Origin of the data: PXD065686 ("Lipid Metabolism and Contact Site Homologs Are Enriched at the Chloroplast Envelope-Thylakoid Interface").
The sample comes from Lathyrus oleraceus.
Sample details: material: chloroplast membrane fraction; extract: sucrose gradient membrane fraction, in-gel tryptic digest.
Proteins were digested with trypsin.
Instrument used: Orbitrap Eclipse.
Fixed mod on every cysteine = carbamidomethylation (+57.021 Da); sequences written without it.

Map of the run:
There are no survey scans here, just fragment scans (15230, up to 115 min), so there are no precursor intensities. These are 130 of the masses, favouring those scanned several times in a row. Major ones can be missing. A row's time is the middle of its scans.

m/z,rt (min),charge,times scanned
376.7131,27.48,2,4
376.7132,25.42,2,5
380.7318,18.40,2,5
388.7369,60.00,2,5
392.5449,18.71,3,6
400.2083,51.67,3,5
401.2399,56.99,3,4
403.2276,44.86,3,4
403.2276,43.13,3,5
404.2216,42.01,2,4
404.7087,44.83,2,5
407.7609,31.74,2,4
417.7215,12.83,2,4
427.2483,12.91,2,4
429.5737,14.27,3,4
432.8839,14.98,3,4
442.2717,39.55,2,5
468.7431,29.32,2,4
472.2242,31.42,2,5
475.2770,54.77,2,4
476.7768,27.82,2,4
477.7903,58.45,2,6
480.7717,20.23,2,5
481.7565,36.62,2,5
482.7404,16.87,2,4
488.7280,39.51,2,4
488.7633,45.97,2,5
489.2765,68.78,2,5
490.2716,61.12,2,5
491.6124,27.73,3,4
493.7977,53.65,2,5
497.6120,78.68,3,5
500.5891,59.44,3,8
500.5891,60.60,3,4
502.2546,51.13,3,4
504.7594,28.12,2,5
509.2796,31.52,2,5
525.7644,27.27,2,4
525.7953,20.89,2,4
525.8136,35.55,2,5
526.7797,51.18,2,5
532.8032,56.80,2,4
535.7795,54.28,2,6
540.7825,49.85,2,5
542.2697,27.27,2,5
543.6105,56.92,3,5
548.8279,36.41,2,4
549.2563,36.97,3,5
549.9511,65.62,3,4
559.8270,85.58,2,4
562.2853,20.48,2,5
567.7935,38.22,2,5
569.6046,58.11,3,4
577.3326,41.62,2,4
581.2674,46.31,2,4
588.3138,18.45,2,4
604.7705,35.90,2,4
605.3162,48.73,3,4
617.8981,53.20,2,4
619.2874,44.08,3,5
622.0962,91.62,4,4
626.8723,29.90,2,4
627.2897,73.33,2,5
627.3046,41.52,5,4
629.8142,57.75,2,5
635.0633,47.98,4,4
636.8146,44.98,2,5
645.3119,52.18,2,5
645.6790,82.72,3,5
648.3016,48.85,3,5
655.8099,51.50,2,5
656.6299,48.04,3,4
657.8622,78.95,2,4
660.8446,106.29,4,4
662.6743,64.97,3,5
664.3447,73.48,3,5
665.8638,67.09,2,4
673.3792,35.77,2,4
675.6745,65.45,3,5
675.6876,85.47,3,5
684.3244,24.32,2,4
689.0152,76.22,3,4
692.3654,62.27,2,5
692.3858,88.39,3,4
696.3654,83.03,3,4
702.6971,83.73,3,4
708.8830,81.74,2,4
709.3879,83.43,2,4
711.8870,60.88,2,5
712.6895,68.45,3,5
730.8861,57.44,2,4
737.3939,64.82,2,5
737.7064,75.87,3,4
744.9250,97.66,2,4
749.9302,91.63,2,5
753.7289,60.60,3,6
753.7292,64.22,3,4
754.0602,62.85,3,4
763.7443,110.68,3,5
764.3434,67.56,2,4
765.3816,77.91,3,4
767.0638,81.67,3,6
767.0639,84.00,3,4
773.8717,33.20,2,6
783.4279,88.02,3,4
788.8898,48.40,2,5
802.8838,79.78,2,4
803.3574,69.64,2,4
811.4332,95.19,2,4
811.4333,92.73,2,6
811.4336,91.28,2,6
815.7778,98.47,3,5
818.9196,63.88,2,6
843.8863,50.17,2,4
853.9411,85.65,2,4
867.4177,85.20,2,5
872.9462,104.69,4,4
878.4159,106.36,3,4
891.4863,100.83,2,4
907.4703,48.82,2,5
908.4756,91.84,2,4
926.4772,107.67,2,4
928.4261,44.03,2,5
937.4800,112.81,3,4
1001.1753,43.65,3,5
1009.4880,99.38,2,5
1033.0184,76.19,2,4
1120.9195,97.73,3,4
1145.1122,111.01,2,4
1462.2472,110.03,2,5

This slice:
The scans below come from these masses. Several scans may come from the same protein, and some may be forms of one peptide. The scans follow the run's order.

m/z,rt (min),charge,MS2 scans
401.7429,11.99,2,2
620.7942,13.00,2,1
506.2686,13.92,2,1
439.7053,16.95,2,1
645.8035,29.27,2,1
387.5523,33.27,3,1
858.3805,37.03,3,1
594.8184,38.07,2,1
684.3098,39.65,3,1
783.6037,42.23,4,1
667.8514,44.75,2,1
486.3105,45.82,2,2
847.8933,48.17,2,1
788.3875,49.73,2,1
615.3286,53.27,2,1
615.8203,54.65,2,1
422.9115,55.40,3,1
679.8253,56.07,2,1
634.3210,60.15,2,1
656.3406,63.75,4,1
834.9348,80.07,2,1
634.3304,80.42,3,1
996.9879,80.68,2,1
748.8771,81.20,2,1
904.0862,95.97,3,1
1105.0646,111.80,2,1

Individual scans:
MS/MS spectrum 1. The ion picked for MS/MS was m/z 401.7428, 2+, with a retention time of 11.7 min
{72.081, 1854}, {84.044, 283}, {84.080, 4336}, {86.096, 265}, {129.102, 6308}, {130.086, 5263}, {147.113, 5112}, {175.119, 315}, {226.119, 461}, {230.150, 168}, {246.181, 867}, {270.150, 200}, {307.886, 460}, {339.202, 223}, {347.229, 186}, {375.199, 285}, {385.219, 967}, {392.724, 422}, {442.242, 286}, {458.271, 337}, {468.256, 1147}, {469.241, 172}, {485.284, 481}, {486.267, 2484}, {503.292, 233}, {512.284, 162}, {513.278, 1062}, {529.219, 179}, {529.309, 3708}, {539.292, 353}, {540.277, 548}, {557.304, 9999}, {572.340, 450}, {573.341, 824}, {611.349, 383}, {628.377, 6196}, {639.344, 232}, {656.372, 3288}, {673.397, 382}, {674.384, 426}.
Peptide call: RVETAVK
Confidence: almost certain
What each peak is: 72.08 V immonium, 84.04 E-H2O immonium, 84.08 K-NH3 immonium, 129.10 y1-H2O, 130.09 y1-NH3, 147.11 y1, 246.18 y2, 270.15 b5-H2O++, 385.22 b3, 458.27 a4, 468.26 b4-H2O, 469.24 b4-NH3, 486.27 b4, 529.31 a5, 539.29 b5-H2O, 540.28 b5-NH3, 557.30 b5, 628.38 a6, 639.34 b6-NH3, 656.37 b6

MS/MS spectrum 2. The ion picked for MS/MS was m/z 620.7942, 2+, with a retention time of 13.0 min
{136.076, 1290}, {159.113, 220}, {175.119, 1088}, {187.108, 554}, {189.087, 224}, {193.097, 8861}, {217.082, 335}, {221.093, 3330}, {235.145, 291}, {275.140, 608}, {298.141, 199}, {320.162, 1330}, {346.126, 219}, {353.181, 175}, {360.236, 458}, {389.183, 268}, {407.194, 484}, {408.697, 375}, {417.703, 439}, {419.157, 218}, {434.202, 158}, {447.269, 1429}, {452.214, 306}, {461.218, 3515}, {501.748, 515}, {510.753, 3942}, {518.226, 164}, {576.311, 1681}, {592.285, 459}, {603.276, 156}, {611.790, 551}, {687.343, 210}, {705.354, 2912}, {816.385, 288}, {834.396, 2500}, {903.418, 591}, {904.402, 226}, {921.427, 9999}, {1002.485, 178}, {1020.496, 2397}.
Peptide call: GYVSEEESGKR
Confidence: almost certain
What each peak is: 136.08 Y immonium, 159.11 int. VS-CO, 175.12 y1, 187.11 int. VS, 189.09 int. SE-CO, 193.10 a2, 217.08 int. SE, 221.09 b2, 320.16 b3, 346.13 int. SEE, 353.18 y6++, 360.24 y3, 389.18 b4-H2O, 407.19 b4, 408.70 y7-H2O++, 417.70 y7++, 447.27 y4, 452.21 y8-H2O++, 461.22 y8++, 501.75 y9-H2O++, 510.75 y9++, 518.23 b5-H2O, 576.31 y5, 592.29 y10++, 611.79 precursor-H2O++, 687.34 y6-H2O, 705.35 y6, 816.39 y7-H2O, 834.40 y7, 903.42 y8-H2O, 904.40 y8-NH3, 921.43 y8, 1002.49 y9-H2O, 1020.50 y9

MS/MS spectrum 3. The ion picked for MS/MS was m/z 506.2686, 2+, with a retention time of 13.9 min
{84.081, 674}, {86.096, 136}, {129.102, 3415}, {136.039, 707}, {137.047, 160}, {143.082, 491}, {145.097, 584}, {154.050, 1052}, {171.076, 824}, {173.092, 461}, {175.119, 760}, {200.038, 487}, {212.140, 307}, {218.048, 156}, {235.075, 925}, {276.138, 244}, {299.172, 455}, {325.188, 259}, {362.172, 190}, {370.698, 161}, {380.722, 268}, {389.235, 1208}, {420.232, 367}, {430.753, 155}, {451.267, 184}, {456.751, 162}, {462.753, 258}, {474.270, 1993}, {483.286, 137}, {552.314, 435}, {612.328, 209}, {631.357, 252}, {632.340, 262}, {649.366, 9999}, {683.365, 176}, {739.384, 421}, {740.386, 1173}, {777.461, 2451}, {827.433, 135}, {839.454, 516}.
Peptide call: SM(+15.99)KPTYIR
Confidence: almost certain
What each peak is: 84.08 K-NH3 immonium, 86.10 L/I immonium, 171.08 b2-CH4SO, 175.12 y1, 235.08 b2, 276.14 int. M(+15.99)K, 299.17 b3-CH4SO, 325.19 y5++, 362.17 int. PTY, 380.72 y6-NH3++, 389.24 y6++, 430.75 y7-CH4SO++, 451.27 y3, 462.75 y7++, 474.27 precursor-CH4SO++, 552.31 y4, 631.36 y5-H2O, 632.34 y5-NH3, 649.37 y5, 777.46 y6

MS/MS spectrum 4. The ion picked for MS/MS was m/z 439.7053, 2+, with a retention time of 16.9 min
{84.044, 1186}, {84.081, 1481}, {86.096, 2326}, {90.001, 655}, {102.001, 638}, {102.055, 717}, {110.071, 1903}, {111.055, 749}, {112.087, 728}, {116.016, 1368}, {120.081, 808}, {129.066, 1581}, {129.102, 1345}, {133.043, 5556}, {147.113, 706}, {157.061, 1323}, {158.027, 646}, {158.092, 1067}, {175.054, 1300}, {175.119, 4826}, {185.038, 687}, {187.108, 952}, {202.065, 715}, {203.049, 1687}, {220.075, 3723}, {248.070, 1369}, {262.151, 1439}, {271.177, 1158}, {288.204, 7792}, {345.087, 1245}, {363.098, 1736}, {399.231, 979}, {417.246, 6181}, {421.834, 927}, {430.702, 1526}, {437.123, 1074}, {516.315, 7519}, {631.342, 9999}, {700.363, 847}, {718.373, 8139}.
Peptide call: CSDVELR
Confidence: almost certain
What each peak is: 84.04 E-H2O immonium, 86.10 L/I immonium, 102.06 E immonium, 112.09 R-NH3 immonium, 133.04 a1, 158.09 y1-NH3, 175.12 y1, 220.08 a2, 248.07 b2, 271.18 y2-NH3, 288.20 y2, 345.09 b3-H2O, 363.10 b3, 399.23 y3-H2O, 417.25 y3, 430.70 precursor-H2O++, 516.32 y4, 631.34 y5, 700.36 y6-H2O, 718.37 y6

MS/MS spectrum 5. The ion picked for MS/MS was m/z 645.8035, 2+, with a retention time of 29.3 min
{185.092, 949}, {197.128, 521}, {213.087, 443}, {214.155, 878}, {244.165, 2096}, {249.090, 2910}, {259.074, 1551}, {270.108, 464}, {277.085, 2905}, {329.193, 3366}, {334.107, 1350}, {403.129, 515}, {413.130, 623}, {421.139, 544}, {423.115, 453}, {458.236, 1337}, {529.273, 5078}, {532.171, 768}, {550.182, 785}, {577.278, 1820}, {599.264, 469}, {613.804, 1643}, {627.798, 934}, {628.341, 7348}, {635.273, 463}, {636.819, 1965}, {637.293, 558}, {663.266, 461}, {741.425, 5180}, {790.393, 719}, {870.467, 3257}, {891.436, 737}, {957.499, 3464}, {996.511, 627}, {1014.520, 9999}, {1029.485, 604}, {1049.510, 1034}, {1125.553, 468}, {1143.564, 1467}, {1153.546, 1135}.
Peptide call: M(+15.99)EGSEIVAEGPR
Confidence: almost certain
What each peak is: 213.09 b2-CH4SO, 249.09 a2, 259.07 b2-H2O, 270.11 b3-CH4SO, 277.09 b2, 329.19 y3, 334.11 b3, 403.13 b4-H2O, 421.14 b4, 458.24 y4, 529.27 y5, 532.17 b5-H2O, 550.18 b5, 599.26 b6-CH4SO, 613.80 precursor-CH4SO++, 628.34 y6, 635.27 a6, 637.29 precursor-NH3++, 663.27 b6, 741.43 y7, 870.47 y8, 957.50 y9, 996.51 y10-H2O, 1014.52 y10, 1125.55 y11-H2O, 1143.56 y11

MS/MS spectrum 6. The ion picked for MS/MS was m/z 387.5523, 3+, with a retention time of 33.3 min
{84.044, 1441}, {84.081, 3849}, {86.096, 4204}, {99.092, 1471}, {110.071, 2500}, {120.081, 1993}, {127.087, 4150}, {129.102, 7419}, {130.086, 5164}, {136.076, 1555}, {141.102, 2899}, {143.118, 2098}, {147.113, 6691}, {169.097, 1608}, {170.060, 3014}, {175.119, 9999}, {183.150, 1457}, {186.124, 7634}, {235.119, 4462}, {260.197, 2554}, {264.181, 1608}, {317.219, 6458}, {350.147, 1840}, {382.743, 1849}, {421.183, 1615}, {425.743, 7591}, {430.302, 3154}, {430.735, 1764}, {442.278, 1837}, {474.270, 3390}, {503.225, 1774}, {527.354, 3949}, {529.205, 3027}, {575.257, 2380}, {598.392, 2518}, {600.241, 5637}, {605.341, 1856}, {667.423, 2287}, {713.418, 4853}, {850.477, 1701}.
Peptide call: NVPHDAPLGLK
Confidence: almost certain
What each peak is: 84.08 K-NH3 immonium, 86.10 L/I immonium, 110.07 H immonium, 129.10 y1-H2O, 130.09 y1-NH3, 141.10 int. AP-CO, 147.11 y1, 169.10 int. AP, 186.12 a2, 235.12 int. PH, 260.20 y2, 264.18 y5++, 317.22 y3, 350.15 int. PHD, 421.18 int. PHDA, 425.74 y8++, 430.30 y4, 474.27 y9++, 527.35 y5, 598.39 y6, 713.42 y7, 850.48 y8

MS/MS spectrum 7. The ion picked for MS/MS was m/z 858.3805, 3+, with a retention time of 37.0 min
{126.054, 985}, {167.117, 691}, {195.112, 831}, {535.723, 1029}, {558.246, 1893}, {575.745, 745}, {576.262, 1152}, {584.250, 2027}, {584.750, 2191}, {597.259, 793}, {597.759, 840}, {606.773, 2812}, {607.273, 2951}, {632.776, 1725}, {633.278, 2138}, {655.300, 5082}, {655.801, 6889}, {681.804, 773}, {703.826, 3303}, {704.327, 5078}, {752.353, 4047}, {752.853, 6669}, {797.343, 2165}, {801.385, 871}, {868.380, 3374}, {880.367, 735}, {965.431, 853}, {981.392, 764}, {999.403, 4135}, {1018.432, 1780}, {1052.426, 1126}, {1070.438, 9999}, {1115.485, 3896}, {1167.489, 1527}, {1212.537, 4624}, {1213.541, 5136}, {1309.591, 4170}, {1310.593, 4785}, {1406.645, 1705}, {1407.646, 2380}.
Peptide call: SDPTRDPDDAPPPPPPETDAGDADK
Confidence: highly likely
What each peak is: 167.12 int. PP-CO, 195.11 int. PP, 535.72 b10++, 558.25 y11++, 576.26 y6, 584.25 b11++, 584.75 b11++ isotope, 606.77 y12++, 607.27 y12++ isotope, 632.78 b12++, 633.28 b12++ isotope, 655.30 y13++, 655.80 y13++ isotope, 703.83 y14++, 704.33 y14++ isotope, 752.35 y15++, 752.85 y15++ isotope, 981.39 b9-H2O, 999.40 b9, 1018.43 y10, 1052.43 b10-H2O, 1070.44 b10, 1115.49 y11, 1167.49 b11, 1212.54 y12, 1213.54 y12 isotope, 1309.59 y13, 1310.59 y13 isotope, 1406.65 y14, 1407.65 y14 isotope

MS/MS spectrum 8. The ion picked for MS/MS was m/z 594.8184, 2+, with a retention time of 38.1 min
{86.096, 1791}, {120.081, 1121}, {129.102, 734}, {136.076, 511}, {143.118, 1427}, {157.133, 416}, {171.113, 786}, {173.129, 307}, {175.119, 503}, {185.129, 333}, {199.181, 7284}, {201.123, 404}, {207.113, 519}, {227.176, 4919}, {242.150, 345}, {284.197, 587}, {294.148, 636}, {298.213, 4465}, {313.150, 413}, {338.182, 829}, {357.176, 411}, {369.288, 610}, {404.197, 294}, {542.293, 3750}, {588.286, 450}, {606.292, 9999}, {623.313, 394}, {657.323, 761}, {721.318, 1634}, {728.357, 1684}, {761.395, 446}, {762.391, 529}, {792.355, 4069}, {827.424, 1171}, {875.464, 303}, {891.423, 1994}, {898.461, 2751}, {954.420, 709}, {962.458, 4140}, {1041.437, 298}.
Peptide call: LLAVADPSQM(+15.99)K
Confidence: almost certain
What each peak is: 86.10 L/I immonium, 129.10 y1-H2O, 143.12 int. AV-CO, 157.13 int. LA-CO, 171.11 int. AV, 185.13 int. LA, 199.18 a2, 227.18 b2, 242.15 int. AVA, 284.20 int. LAV, 294.15 y2, 298.21 b3, 313.15 int. PSQ, 357.18 int. AVAD, 404.20 y3-H2O, 542.29 y5-CH4SO, 588.29 y5-H2O, 606.29 y5, 657.32 y6-CH4SO, 721.32 y6, 728.36 y7-CH4SO, 792.36 y7, 827.42 y8-CH4SO, 891.42 y8, 898.46 y9-CH4SO, 962.46 y9

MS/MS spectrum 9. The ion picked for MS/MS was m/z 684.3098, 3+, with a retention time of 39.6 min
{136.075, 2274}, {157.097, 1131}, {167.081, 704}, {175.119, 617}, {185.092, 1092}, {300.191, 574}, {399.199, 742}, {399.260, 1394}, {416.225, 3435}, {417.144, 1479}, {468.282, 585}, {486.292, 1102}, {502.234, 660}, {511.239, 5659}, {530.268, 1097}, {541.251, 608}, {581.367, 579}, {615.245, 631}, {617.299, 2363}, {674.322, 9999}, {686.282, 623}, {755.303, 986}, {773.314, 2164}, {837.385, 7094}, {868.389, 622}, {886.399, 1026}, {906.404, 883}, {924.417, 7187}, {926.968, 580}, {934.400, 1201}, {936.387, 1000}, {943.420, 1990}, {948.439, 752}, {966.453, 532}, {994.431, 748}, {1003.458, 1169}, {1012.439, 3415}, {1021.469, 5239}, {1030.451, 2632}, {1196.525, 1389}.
Peptide call: APTPM(+15.99)GDSLGSPSYGSNPGSR
Confidence: almost certain
What each peak is: 136.08 Y immonium, 157.10 int. SP-CO, 167.08 int. SP-H2O, 175.12 y1, 185.09 int. SP, 399.20 y4-NH3, 416.23 y4, 417.14 int. PM(+15.99)GD, 502.23 y10-H2O++, 511.24 y10++, 530.27 y5, 615.25 int. PTPM(+15.99)GD, 617.30 y6, 674.32 y7, 686.28 b7, 755.30 b8-H2O, 773.31 b8, 837.39 y8, 868.39 b9-H2O, 886.40 b9, 906.40 y9-H2O, 924.42 y9, 943.42 b10, 966.45 b11-CH4SO, 1003.46 y10-H2O, 1012.44 b11-H2O, 1021.47 y10, 1030.45 b11, 1196.53 b13-H2O

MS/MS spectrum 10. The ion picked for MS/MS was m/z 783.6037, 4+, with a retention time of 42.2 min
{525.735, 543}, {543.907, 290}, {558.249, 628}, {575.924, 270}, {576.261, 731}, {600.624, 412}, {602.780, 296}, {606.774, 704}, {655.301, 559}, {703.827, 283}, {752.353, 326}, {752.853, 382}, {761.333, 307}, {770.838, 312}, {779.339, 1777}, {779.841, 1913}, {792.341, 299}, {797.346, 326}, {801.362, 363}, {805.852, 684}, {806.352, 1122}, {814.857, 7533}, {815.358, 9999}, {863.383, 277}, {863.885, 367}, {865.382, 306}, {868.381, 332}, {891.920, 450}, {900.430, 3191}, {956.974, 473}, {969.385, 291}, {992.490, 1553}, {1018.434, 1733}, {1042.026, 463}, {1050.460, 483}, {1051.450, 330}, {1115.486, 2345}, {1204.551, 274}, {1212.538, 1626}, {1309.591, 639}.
Compared with scan 7, the neutral mass is about 558.27 Da heavier. The peaks in common include scan 7's y11, y11++, y12, y12++, y13, y13++, y14++ and y15++. Shifted by that mass, divided by the ion's charge: that scan's b10++ to 814.86 (b15++ here), b11++ to 863.38 (b16++ here).
Peptide call: DSIDKSDPTRDPDDAPPPPPPETDAGDADK
Confidence: highly likely
What each peak is: 558.25 y11++, 575.92 b16+++, 576.26 y6, 606.77 y12++, 655.30 y13++, 703.83 y14++, 752.35 y15++, 752.85 y15++ isotope, 761.33 b7, 779.34 b14++, 779.84 b14++ isotope, 792.34 y8, 805.85 b15-H2O++, 806.35 b15-H2O++ isotope, 814.86 b15++, 815.36 b15++ isotope, 863.38 b16++, 863.89 b16++ isotope, 1018.43 y10, 1115.49 y11, 1212.54 y12, 1309.59 y13

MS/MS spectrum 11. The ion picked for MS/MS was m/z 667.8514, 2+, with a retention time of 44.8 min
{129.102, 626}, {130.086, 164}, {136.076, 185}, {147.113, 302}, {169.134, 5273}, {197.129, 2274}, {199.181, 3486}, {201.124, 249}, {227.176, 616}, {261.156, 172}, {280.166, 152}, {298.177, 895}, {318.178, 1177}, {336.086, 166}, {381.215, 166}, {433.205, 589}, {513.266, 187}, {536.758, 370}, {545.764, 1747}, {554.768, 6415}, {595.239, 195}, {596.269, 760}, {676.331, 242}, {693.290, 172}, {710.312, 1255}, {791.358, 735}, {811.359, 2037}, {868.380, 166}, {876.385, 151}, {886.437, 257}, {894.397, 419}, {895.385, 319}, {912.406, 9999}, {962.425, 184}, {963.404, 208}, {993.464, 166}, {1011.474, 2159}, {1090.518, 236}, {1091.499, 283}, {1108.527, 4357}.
Peptide call: LIPVTTNYDGNK
Confidence: almost certain
What each peak is: 129.10 y1-H2O, 130.09 y1-NH3, 136.08 Y immonium, 147.11 y1, 169.13 int. PV-CO, 197.13 int. PV, 199.18 a2, 201.12 int. VT, 227.18 b2, 261.16 y2, 280.17 int. PVT-H2O, 298.18 int. PVT, 318.18 y3, 433.21 y4, 513.27 int. PVTTN, 545.76 y10-H2O++, 554.77 y10++, 596.27 y5, 676.33 int. PVTTNY, 693.29 y6-NH3, 710.31 y6, 811.36 y7, 894.40 y8-H2O, 895.39 y8-NH3, 912.41 y8, 993.46 y9-H2O, 1011.47 y9, 1090.52 y10-H2O, 1091.50 y10-NH3, 1108.53 y10

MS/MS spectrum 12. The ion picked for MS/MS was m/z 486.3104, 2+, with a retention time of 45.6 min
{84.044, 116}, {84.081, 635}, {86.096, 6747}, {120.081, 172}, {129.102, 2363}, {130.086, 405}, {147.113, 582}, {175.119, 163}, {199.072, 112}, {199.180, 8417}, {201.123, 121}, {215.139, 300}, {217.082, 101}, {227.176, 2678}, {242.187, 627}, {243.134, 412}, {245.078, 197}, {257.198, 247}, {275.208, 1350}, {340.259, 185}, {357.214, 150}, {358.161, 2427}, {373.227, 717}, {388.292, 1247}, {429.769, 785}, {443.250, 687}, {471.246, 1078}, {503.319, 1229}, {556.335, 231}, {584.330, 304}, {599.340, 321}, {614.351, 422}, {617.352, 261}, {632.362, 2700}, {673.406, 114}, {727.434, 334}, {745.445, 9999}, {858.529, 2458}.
Peptide call: LLLEDLKK
Confidence: almost certain
What each peak is: 84.04 E-H2O immonium, 84.08 K-NH3 immonium, 86.10 L/I immonium, 129.10 y1-H2O, 130.09 y1-NH3, 147.11 y1, 199.18 a2, 215.14 int. LE-CO, 217.08 int. ED-CO, 227.18 b2, 242.19 int. LK, 243.13 int. LE, 245.08 int. ED, 257.20 y2-H2O, 275.21 y2, 340.26 b3, 357.21 int. DLK, 358.16 int. LED, 373.23 y6++, 388.29 y3, 429.77 y7++, 471.25 int. LLED, 503.32 y4, 556.34 a5, 584.33 b5, 614.35 y5-H2O, 632.36 y5, 727.43 y6-H2O, 745.45 y6, 858.53 y7

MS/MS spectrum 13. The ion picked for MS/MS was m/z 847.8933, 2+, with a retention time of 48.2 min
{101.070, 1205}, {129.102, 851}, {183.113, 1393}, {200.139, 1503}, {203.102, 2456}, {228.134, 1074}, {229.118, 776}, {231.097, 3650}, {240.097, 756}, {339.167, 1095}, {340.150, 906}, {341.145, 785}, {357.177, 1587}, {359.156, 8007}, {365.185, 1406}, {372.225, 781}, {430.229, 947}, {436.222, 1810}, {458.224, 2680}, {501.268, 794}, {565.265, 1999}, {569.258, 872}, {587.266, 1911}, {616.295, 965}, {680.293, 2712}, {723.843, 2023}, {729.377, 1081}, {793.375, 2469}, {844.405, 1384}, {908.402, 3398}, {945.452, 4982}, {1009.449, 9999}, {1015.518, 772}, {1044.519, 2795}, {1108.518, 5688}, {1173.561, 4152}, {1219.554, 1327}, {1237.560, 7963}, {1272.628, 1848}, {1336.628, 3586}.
Peptide call: TEQVEVTDIDEAM(+15.99)AK
Confidence: almost certain
What each peak is: 101.07 Q immonium, 129.10 y1-H2O, 200.14 y2-H2O, 203.10 a2, 228.13 int. QV, 229.12 int. VE, 231.10 b2, 339.17 int. EQV-H2O, 341.15 b3-H2O, 357.18 int. EQV, 359.16 b3, 365.19 y3, 372.23 y4-CH4SO, 430.23 a4, 436.22 y4, 458.22 b4, 501.27 y5-CH4SO, 565.27 y5, 569.26 b5-H2O, 587.27 b5, 616.30 y6-CH4SO, 680.29 y6, 723.84 y13-H2O++, 729.38 y7-CH4SO, 793.38 y7, 844.41 y8-CH4SO, 908.40 y8, 945.45 y9-CH4SO, 1009.45 y9, 1044.52 y10-CH4SO, 1108.52 y10, 1173.56 y11-CH4SO, 1219.55 y11-H2O, 1237.56 y11, 1272.63 y12-CH4SO, 1336.63 y12

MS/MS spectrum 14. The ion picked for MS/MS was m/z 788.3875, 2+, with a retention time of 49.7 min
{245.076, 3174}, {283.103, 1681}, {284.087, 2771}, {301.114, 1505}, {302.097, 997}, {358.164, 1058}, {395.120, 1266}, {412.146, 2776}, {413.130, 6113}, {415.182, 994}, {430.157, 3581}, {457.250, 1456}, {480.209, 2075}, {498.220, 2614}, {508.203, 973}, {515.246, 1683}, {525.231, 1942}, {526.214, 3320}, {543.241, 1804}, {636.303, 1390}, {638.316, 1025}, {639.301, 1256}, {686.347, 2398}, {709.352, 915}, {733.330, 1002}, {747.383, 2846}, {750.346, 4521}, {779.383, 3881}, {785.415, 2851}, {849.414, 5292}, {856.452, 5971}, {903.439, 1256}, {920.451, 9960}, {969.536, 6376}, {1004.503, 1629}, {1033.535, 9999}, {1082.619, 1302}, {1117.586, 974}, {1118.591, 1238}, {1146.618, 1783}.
Peptide call: QGDEILAVNNM(+15.99)EVK
Confidence: almost certain
What each peak is: 245.08 int. DE, 283.10 b3-H2O, 284.09 b3-NH3, 301.11 b3, 302.10 int. GDE, 412.15 b4-H2O, 413.13 b4-NH3, 415.18 int. GDEI, 430.16 b4, 515.25 a5, 525.23 b5-H2O, 526.21 b5-NH3, 543.24 b5, 636.30 y5, 638.32 b6-H2O, 639.30 b6-NH3, 686.35 y6-CH4SO, 709.35 b7-H2O, 750.35 y6, 779.38 precursor-H2O++, 785.42 y7-CH4SO, 849.41 y7, 856.45 y8-CH4SO, 920.45 y8, 969.54 y9-CH4SO, 1033.54 y9, 1082.62 y10-CH4SO, 1146.62 y10

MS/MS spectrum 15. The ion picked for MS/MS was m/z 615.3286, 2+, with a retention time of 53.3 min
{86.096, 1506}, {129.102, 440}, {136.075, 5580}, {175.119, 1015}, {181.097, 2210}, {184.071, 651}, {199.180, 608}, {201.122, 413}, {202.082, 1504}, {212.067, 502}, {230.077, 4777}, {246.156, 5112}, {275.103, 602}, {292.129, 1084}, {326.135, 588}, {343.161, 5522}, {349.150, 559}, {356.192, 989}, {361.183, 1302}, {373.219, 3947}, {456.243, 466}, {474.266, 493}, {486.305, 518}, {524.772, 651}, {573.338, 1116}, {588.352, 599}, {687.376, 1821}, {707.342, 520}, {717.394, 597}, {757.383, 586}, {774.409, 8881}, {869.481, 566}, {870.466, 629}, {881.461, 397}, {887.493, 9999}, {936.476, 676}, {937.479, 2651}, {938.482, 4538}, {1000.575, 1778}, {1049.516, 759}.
Peptide call: NDILSNSIPTR
Confidence: almost certain
What each peak is: 86.10 L/I immonium, 175.12 y1, 201.12 int. LS, 202.08 a2, 212.07 b2-H2O, 230.08 b2, 326.14 b3-NH3, 343.16 b3, 356.19 y3-NH3, 373.22 y3, 456.24 b4, 486.31 y4, 573.34 y5, 687.38 y6, 757.38 y7-NH3, 774.41 y7, 869.48 y8-H2O, 870.47 y8-NH3, 887.49 y8, 936.48 b9-H2O, 1000.58 y9

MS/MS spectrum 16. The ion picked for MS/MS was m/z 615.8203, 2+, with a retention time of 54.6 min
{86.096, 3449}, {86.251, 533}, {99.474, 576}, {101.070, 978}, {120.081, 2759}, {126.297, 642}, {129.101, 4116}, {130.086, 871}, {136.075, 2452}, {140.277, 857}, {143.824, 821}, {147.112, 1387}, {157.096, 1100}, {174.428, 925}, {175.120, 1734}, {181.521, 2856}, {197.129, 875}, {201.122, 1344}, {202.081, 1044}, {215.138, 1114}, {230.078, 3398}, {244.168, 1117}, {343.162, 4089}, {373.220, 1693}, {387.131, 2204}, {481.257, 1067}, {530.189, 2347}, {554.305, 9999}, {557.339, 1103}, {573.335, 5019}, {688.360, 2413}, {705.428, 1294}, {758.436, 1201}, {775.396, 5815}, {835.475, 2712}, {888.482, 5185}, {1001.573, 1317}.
Relative to scan 15, this peptide measures about 0.98 Da heavier. The peaks in common include scan 15's b2, b3, y1, y3 and y5. Moved by the same mass: that scan's y6 to 688.36, y7 to 775.40, y8 to 888.48, y9 to 1001.57.
Peptide call: NDILSN(+0.98)SIPTR
Confidence: almost certain
What each peak is: 86.10 L/I immonium, 175.12 y1, 201.12 int. LS, 202.08 a2, 230.08 b2, 343.16 b3, 373.22 y3, 573.34 y5, 688.36 y6, 775.40 y7, 888.48 y8, 1001.57 y9

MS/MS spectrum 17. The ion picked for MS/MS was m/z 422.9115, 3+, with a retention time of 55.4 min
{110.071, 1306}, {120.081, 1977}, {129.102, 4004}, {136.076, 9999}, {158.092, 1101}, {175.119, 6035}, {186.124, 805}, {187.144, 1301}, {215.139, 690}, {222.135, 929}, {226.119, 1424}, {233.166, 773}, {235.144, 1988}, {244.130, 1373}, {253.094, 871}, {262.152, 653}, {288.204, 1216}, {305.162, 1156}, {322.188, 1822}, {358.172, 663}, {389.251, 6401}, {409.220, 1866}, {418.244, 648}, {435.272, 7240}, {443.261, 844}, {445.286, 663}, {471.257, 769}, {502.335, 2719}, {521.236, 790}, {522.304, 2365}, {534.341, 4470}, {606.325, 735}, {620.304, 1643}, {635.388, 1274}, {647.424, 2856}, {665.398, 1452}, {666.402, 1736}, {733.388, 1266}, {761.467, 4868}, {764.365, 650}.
Peptide call: VYDKNIVLFR
Confidence: almost certain
What each peak is: 120.08 F immonium, 136.08 Y immonium, 158.09 y1-NH3, 175.12 y1, 235.14 a2, 244.13 int. DK, 305.16 y2-NH3, 322.19 y2, 418.24 y3-NH3, 435.27 y3, 445.29 y7++, 521.24 int. YDKN, 534.34 y4, 620.30 b5, 647.42 y5, 733.39 b6, 761.47 y6
Probably co-isolated: GKDGLEYITLR, 3+, precursor 422.23. Ions: 186.12 b2, 288.20 y2, 358.17 b4, 389.25 y3, 471.26 b5, 502.34 y4, 665.40 y5

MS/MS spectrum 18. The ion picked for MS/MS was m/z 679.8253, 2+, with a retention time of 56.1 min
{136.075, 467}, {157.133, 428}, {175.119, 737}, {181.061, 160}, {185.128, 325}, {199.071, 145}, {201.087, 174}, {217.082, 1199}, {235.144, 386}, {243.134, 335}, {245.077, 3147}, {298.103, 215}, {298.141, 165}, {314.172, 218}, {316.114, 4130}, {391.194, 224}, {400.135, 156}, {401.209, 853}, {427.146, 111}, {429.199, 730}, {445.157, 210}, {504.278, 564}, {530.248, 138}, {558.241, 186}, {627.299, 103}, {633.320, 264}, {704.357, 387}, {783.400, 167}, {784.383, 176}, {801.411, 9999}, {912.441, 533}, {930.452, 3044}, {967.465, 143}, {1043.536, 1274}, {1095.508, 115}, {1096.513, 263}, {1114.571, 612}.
Peptide call: DEALEPAELTDR
Confidence: almost certain
What each peak is: 157.13 int. AL-CO, 175.12 y1, 185.13 int. AL, 201.09 int. EA, 217.08 a2, 243.13 int. LE, 245.08 b2, 298.10 b3-H2O, 298.14 int. EPA, 314.17 int. EAL, 316.11 b3, 391.19 y3, 401.21 y7++, 429.20 b4, 504.28 y4, 530.25 a5, 558.24 b5, 627.30 int. PAELTD, 633.32 y5, 704.36 y6, 783.40 y7-H2O, 784.38 y7-NH3, 801.41 y7, 912.44 y8-H2O, 930.45 y8, 1043.54 y9, 1114.57 y10

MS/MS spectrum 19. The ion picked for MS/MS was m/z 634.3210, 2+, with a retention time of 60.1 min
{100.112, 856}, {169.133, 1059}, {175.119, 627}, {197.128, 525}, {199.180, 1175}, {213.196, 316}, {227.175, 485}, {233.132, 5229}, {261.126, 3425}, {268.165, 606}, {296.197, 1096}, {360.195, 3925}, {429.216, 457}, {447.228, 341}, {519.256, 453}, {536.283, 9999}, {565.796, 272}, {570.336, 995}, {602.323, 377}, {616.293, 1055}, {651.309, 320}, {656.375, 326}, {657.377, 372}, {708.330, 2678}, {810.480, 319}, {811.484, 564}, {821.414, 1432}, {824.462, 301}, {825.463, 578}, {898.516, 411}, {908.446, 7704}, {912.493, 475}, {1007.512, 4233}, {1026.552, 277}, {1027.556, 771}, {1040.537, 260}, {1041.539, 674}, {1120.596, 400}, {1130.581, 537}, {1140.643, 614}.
Peptide call: M(+15.99)LVSLGDPYTR
Confidence: almost certain
What each peak is: 175.12 y1, 197.13 b2-CH4SO, 233.13 a2, 261.13 b2, 296.20 b3-CH4SO, 360.20 b3, 429.22 b4-H2O, 447.23 b4, 519.26 y4-NH3, 536.28 y4, 602.32 precursor-CH4SO++, 651.31 y5, 708.33 y6, 821.41 y7, 908.45 y8, 1007.51 y9, 1120.60 y10

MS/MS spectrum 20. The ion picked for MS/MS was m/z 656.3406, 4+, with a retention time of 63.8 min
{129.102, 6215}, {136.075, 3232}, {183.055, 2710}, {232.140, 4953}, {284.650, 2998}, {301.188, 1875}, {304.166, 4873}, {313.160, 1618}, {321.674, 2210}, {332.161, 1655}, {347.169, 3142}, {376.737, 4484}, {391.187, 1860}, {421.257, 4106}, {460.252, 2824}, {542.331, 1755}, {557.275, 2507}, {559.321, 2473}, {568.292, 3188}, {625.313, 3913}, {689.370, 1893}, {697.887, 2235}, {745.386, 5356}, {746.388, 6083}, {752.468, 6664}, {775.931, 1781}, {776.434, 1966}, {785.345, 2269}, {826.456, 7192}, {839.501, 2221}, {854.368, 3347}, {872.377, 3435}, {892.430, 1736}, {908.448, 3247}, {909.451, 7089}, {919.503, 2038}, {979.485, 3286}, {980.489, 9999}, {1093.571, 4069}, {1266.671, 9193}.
Peptide call: HGLIM(+15.99)GCSVTGVKPASGDSPLQLGPK
Confidence: almost certain
What each peak is: 129.10 y1-H2O, 284.65 b5++, 301.19 y3, 313.16 b6++, 376.74 y7++, 421.26 b4, 542.33 y5, 568.29 b5, 625.31 b6, 689.37 y14-NH3++, 697.89 y14++, 752.47 y7, 775.93 y16++, 776.43 y16++ isotope, 785.35 b7, 826.46 y17++, 839.50 y8, 854.37 b8-H2O, 872.38 b8, 892.43 b18++, 919.50 y19++, 1266.67 y13

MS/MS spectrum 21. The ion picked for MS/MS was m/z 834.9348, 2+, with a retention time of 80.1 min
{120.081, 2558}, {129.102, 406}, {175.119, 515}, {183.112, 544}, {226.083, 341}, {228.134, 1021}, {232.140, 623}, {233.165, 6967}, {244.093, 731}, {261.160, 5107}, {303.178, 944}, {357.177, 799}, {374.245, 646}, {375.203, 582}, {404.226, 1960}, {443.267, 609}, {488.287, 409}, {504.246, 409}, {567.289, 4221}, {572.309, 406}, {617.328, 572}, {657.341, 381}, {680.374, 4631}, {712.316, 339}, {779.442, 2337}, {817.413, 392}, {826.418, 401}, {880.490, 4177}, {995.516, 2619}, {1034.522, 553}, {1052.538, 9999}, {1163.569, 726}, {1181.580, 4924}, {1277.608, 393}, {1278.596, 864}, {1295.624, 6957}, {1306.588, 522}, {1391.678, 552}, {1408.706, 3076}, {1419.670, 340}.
Peptide call: LFLNEGDTVIYTAGR
Confidence: almost certain
What each peak is: 120.08 F immonium, 175.12 y1, 226.08 int. NE-H2O, 228.13 int. LN, 232.14 y2, 233.17 a2, 244.09 int. NE, 261.16 b2, 303.18 y3, 357.18 int. LNE, 374.25 b3, 375.20 int. FLN, 404.23 y4, 488.29 b4, 504.25 int. FLNE, 567.29 y5, 617.33 b5, 680.37 y6, 779.44 y7, 826.42 precursor-NH3++, 880.49 y8, 995.52 y9, 1034.52 y10-H2O, 1052.54 y10, 1163.57 y11-H2O, 1181.58 y11, 1277.61 y12-H2O, 1278.60 y12-NH3, 1295.62 y12, 1391.68 y13-NH3, 1408.71 y13

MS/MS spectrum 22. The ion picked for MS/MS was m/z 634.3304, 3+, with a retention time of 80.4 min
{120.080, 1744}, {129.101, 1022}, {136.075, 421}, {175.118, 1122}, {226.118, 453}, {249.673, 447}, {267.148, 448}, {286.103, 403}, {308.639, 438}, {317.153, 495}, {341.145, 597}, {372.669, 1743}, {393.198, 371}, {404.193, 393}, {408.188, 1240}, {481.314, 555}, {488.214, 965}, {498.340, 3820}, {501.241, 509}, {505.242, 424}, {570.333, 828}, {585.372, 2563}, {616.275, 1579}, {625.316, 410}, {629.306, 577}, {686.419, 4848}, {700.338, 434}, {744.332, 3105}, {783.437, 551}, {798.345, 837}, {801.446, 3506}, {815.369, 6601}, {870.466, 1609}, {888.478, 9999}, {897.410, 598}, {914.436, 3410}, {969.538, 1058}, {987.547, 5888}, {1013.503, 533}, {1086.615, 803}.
Peptide call: DPQFQQAVVSDTSPLIR
Confidence: almost certain
What each peak is: 120.08 F immonium, 175.12 y1, 226.12 int. PQ, 249.67 y4++, 341.15 b3, 404.19 int. QFQ, 481.31 y4-NH3, 488.21 b4, 498.34 y4, 585.37 y5, 616.28 b5, 629.31 int. PQFQQ, 686.42 y6, 700.34 int. PQFQQA, 744.33 b6, 783.44 y7-H2O, 798.35 b7-NH3, 801.45 y7, 815.37 b7, 870.47 y8-H2O, 888.48 y8, 897.41 b8-NH3, 914.44 b8, 969.54 y9-H2O, 987.55 y9, 1013.50 b9, 1086.62 y10

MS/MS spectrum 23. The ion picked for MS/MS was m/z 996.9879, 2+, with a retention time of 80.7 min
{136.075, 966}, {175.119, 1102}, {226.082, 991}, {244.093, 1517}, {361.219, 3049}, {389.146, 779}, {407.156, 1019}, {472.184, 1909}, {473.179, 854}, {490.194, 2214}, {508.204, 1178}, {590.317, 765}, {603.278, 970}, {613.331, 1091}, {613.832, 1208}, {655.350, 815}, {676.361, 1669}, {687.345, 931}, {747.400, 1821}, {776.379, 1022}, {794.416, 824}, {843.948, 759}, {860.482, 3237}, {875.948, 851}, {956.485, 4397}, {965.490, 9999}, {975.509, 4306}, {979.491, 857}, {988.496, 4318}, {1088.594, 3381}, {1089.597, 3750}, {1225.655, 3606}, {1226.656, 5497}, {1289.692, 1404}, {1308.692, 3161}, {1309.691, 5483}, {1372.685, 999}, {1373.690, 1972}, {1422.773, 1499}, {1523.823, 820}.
Peptide call: ENYTIM(+15.99)HLDLASLDSVR
Confidence: almost certain
What each peak is: 136.08 Y immonium, 175.12 y1, 226.08 b2-H2O, 244.09 b2, 361.22 y3, 389.15 b3-H2O, 407.16 b3, 490.19 b4-H2O, 508.20 b4, 603.28 b5-H2O, 613.33 y11++, 613.83 y11++ isotope, 676.36 y6, 747.40 y7, 860.48 y8, 975.51 y9, 1088.59 y10, 1089.60 y10 isotope, 1225.66 y11, 1308.69 y12-CH4SO, 1372.69 y12

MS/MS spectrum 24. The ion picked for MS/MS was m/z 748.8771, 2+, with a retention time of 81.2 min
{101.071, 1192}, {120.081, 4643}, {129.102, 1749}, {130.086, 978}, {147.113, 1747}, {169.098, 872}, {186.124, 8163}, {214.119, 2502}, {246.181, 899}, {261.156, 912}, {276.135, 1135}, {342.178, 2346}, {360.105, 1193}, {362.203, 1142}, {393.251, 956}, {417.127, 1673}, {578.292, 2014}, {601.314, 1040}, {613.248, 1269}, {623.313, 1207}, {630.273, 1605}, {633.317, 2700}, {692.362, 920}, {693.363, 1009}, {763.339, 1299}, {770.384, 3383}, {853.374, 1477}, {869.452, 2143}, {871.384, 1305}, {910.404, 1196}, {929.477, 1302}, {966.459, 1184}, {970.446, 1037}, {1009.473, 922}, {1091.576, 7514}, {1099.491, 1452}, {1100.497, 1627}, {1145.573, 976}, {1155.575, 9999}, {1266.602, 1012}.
Peptide call: NVQPEFM(+15.99)ELFVK
Confidence: almost certain
What each peak is: 101.07 Q immonium, 120.08 F immonium, 129.10 y1-H2O, 130.09 y1-NH3, 147.11 y1, 186.12 a2, 214.12 b2, 246.18 y2, 342.18 b3, 393.25 y3, 578.29 y9++, 633.32 y10-H2O++, 763.34 int. PEFM(+15.99)EL, 929.48 y7, 1091.58 y9-CH4SO, 1155.58 y9, 1266.60 y10-NH3

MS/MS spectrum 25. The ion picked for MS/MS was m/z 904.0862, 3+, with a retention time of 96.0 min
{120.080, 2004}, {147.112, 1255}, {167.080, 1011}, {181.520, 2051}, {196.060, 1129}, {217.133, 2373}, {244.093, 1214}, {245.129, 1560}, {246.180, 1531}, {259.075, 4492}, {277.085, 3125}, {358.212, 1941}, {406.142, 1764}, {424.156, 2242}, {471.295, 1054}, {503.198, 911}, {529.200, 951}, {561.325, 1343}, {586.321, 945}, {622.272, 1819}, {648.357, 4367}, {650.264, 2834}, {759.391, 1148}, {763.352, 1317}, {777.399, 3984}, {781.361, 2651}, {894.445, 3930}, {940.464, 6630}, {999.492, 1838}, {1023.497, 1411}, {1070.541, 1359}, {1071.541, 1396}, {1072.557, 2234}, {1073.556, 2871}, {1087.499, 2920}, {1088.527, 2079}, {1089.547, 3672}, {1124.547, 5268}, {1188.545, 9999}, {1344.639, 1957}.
Peptide call: unassigned
Part of the spectrum fits: EM(+15.99)FPFLIDQNNGVTM(+15.99)YESSDIVK, 3+, precursor 903.75. Ions: 147.11 y1, 246.18 y2, 277.09 b2, 424.16 b3, 561.33 y5, 648.36 y6, 777.40 y7, 781.36 b6, 894.45 b7, 940.46 y8, 1087.50 y9, 1188.55 y10, 1344.64 y12

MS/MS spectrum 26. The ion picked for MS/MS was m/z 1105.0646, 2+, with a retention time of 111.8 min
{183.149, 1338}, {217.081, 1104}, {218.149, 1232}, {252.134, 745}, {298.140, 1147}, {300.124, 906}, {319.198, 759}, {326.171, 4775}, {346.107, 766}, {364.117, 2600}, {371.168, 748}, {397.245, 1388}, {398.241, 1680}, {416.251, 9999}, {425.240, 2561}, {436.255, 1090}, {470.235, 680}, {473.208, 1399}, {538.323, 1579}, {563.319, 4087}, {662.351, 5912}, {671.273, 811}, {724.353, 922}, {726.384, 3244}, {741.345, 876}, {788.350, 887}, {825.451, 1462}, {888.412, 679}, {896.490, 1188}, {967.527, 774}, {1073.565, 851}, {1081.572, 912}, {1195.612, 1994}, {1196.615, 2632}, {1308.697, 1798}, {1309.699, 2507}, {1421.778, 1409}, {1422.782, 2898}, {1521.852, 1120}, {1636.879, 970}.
Peptide call: SEM(+15.99)PLDVLINNAAVYFPTAK
Confidence: almost certain
What each peak is: 217.08 b2, 218.15 y2, 319.20 y3, 326.17 int. PLD, 346.11 b3-H2O, 364.12 b3, 371.17 int. NNAA, 398.24 y4-H2O, 416.25 y4, 425.24 int. PLDV, 473.21 int. M(+15.99)PLD, 538.32 int. PLDVL, 563.32 y5, 671.27 b6-H2O, 724.35 b7-CH4SO, 726.38 y6, 788.35 b7, 825.45 y7, 896.49 y8, 967.53 y9, 1081.57 y10, 1195.61 y11, 1196.62 y11 isotope, 1308.70 y12, 1309.70 y12 isotope, 1421.78 y13

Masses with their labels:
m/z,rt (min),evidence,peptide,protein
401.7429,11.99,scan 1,RVETAVK,chlorophyll(ide) b reductase (A0A9D5AQL5)
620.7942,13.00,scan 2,GYVSEEESGKR,3PCR
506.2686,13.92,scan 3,SM(+15.99)KPTYIR,chlorophyll(ide) b reductase (A0A9D5AQL5)
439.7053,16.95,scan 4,CSDVELR,C-terminal processing peptidase (A0A9D4VIZ7)
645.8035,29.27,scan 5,M(+15.99)EGSEIVAEGPR,PGR5-like protein 1A (A0A9D4YIU0)
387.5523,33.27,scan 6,NVPHDAPLGLK,TIC55
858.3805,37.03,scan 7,SDPTRDPDDAPPPPPPETDAGDADK,OM14
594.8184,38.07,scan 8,LLAVADPSQM(+15.99)K,Uncharacterized protein (A0A9D5ABX6)
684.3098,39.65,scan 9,APTPM(+15.99)GDSLGSPSYGSNPGSR,Protein PLASTID TRANSCRIPTIONALLY ACTIVE 12 (A0A9D5H068)
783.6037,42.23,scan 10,DSIDKSDPTRDPDDAPPPPPPETDAGDADK,OM14
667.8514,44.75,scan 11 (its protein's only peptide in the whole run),LIPVTTNYDGNK,"Thylakoid membrane protein TERC, chloroplastic (A0A9D4W3N4) (rests on one peptide)"
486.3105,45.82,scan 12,LLLEDLKK,3PCR
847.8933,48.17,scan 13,TEQVEVTDIDEAM(+15.99)AK,Protein PLASTID TRANSCRIPTIONALLY ACTIVE 12 (A0A9D5H068)
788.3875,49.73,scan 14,QGDEILAVNNM(+15.99)EVK,C-terminal processing peptidase (A0A9D4VIZ7)
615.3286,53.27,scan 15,NDILSNSIPTR,C-terminal processing peptidase (A0A9D4VIZ7)
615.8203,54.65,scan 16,NDILSN(+0.98)SIPTR,C-terminal processing peptidase (A0A9D4VIZ7)
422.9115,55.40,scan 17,VYDKNIVLFR,TIC55
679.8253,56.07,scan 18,DEALEPAELTDR,MPBQ/MBSQ family SAM-binding methyltransferase profile domain-containing protein (A0A9D4W4Q2)
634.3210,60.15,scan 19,M(+15.99)LVSLGDPYTR,C-terminal processing peptidase (A0A9D4VIZ7)
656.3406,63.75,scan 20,HGLIM(+15.99)GCSVTGVKPASGDSPLQLGPK,MPBQ/MBSQ family SAM-binding methyltransferase profile domain-containing protein (A0A9D4W4Q2)
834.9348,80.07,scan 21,LFLNEGDTVIYTAGR,C-terminal processing peptidase (A0A9D4VIZ7)
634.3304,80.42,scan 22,DPQFQQAVVSDTSPLIR,C-terminal processing peptidase (A0A9D4VIZ7)
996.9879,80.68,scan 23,ENYTIM(+15.99)HLDLASLDSVR,3PCR
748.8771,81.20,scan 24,NVQPEFM(+15.99)ELFVK,Uncharacterized protein (A0A9D5ABX6)
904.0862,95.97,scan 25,not assigned,-
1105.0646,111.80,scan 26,SEM(+15.99)PLDVLINNAAVYFPTAK,3PCR

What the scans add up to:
- Scans 1 and 3: 2 peptides of chlorophyll(ide) b reductase (KIW84_044602, A0A9D5AQL5). These scans cover residues 121-127 and 320-327 of its 355 residues.
- Scans 2, 12, 23 and 26: 4 peptides of Protochlorophyllide reductase, chloroplastic (3PCR, Q01289). These scans cover residues 136-152, 161-180, 206-213 and 335-345 of its 399 residues.
- Scans 4, 14, 15, 16, 19, 21 and 22: 6 peptides of C-terminal processing peptidase (KIW84_071701, A0A9D4VIZ7). These scans cover residues 77-83, 129-139, 149-159, 211-224 and 336-367 of its 466 residues.
- Scans 6 and 17: 2 peptides of Protein TIC 55, chloroplastic (TIC55, O49931). These scans cover residues 111-131 of its 553 residues.
- Scans 7 and 10: 2 peptides of Outer envelope membrane protein (OM14, Q41041). These scans cover residues 34-63 of its 65 residues.
- Scans 8 and 24: 2 peptides of Uncharacterized protein (KIW84_050327, A0A9D5ABX6). These scans cover residues 96-107 and 277-287 of its 340 residues.
- Scans 9 and 13: 2 peptides of Protein PLASTID TRANSCRIPTIONALLY ACTIVE 12 (KIW84_015143, A0A9D5H068). These scans cover residues 117-137 and 431-445 of its 536 residues.
- Scans 18 and 20: 2 peptides of MPBQ/MBSQ family SAM-binding methyltransferase profile domain-containing protein (KIW84_061622, A0A9D4W4Q2). These scans cover residues 109-120 and 275-300 of its 347 residues.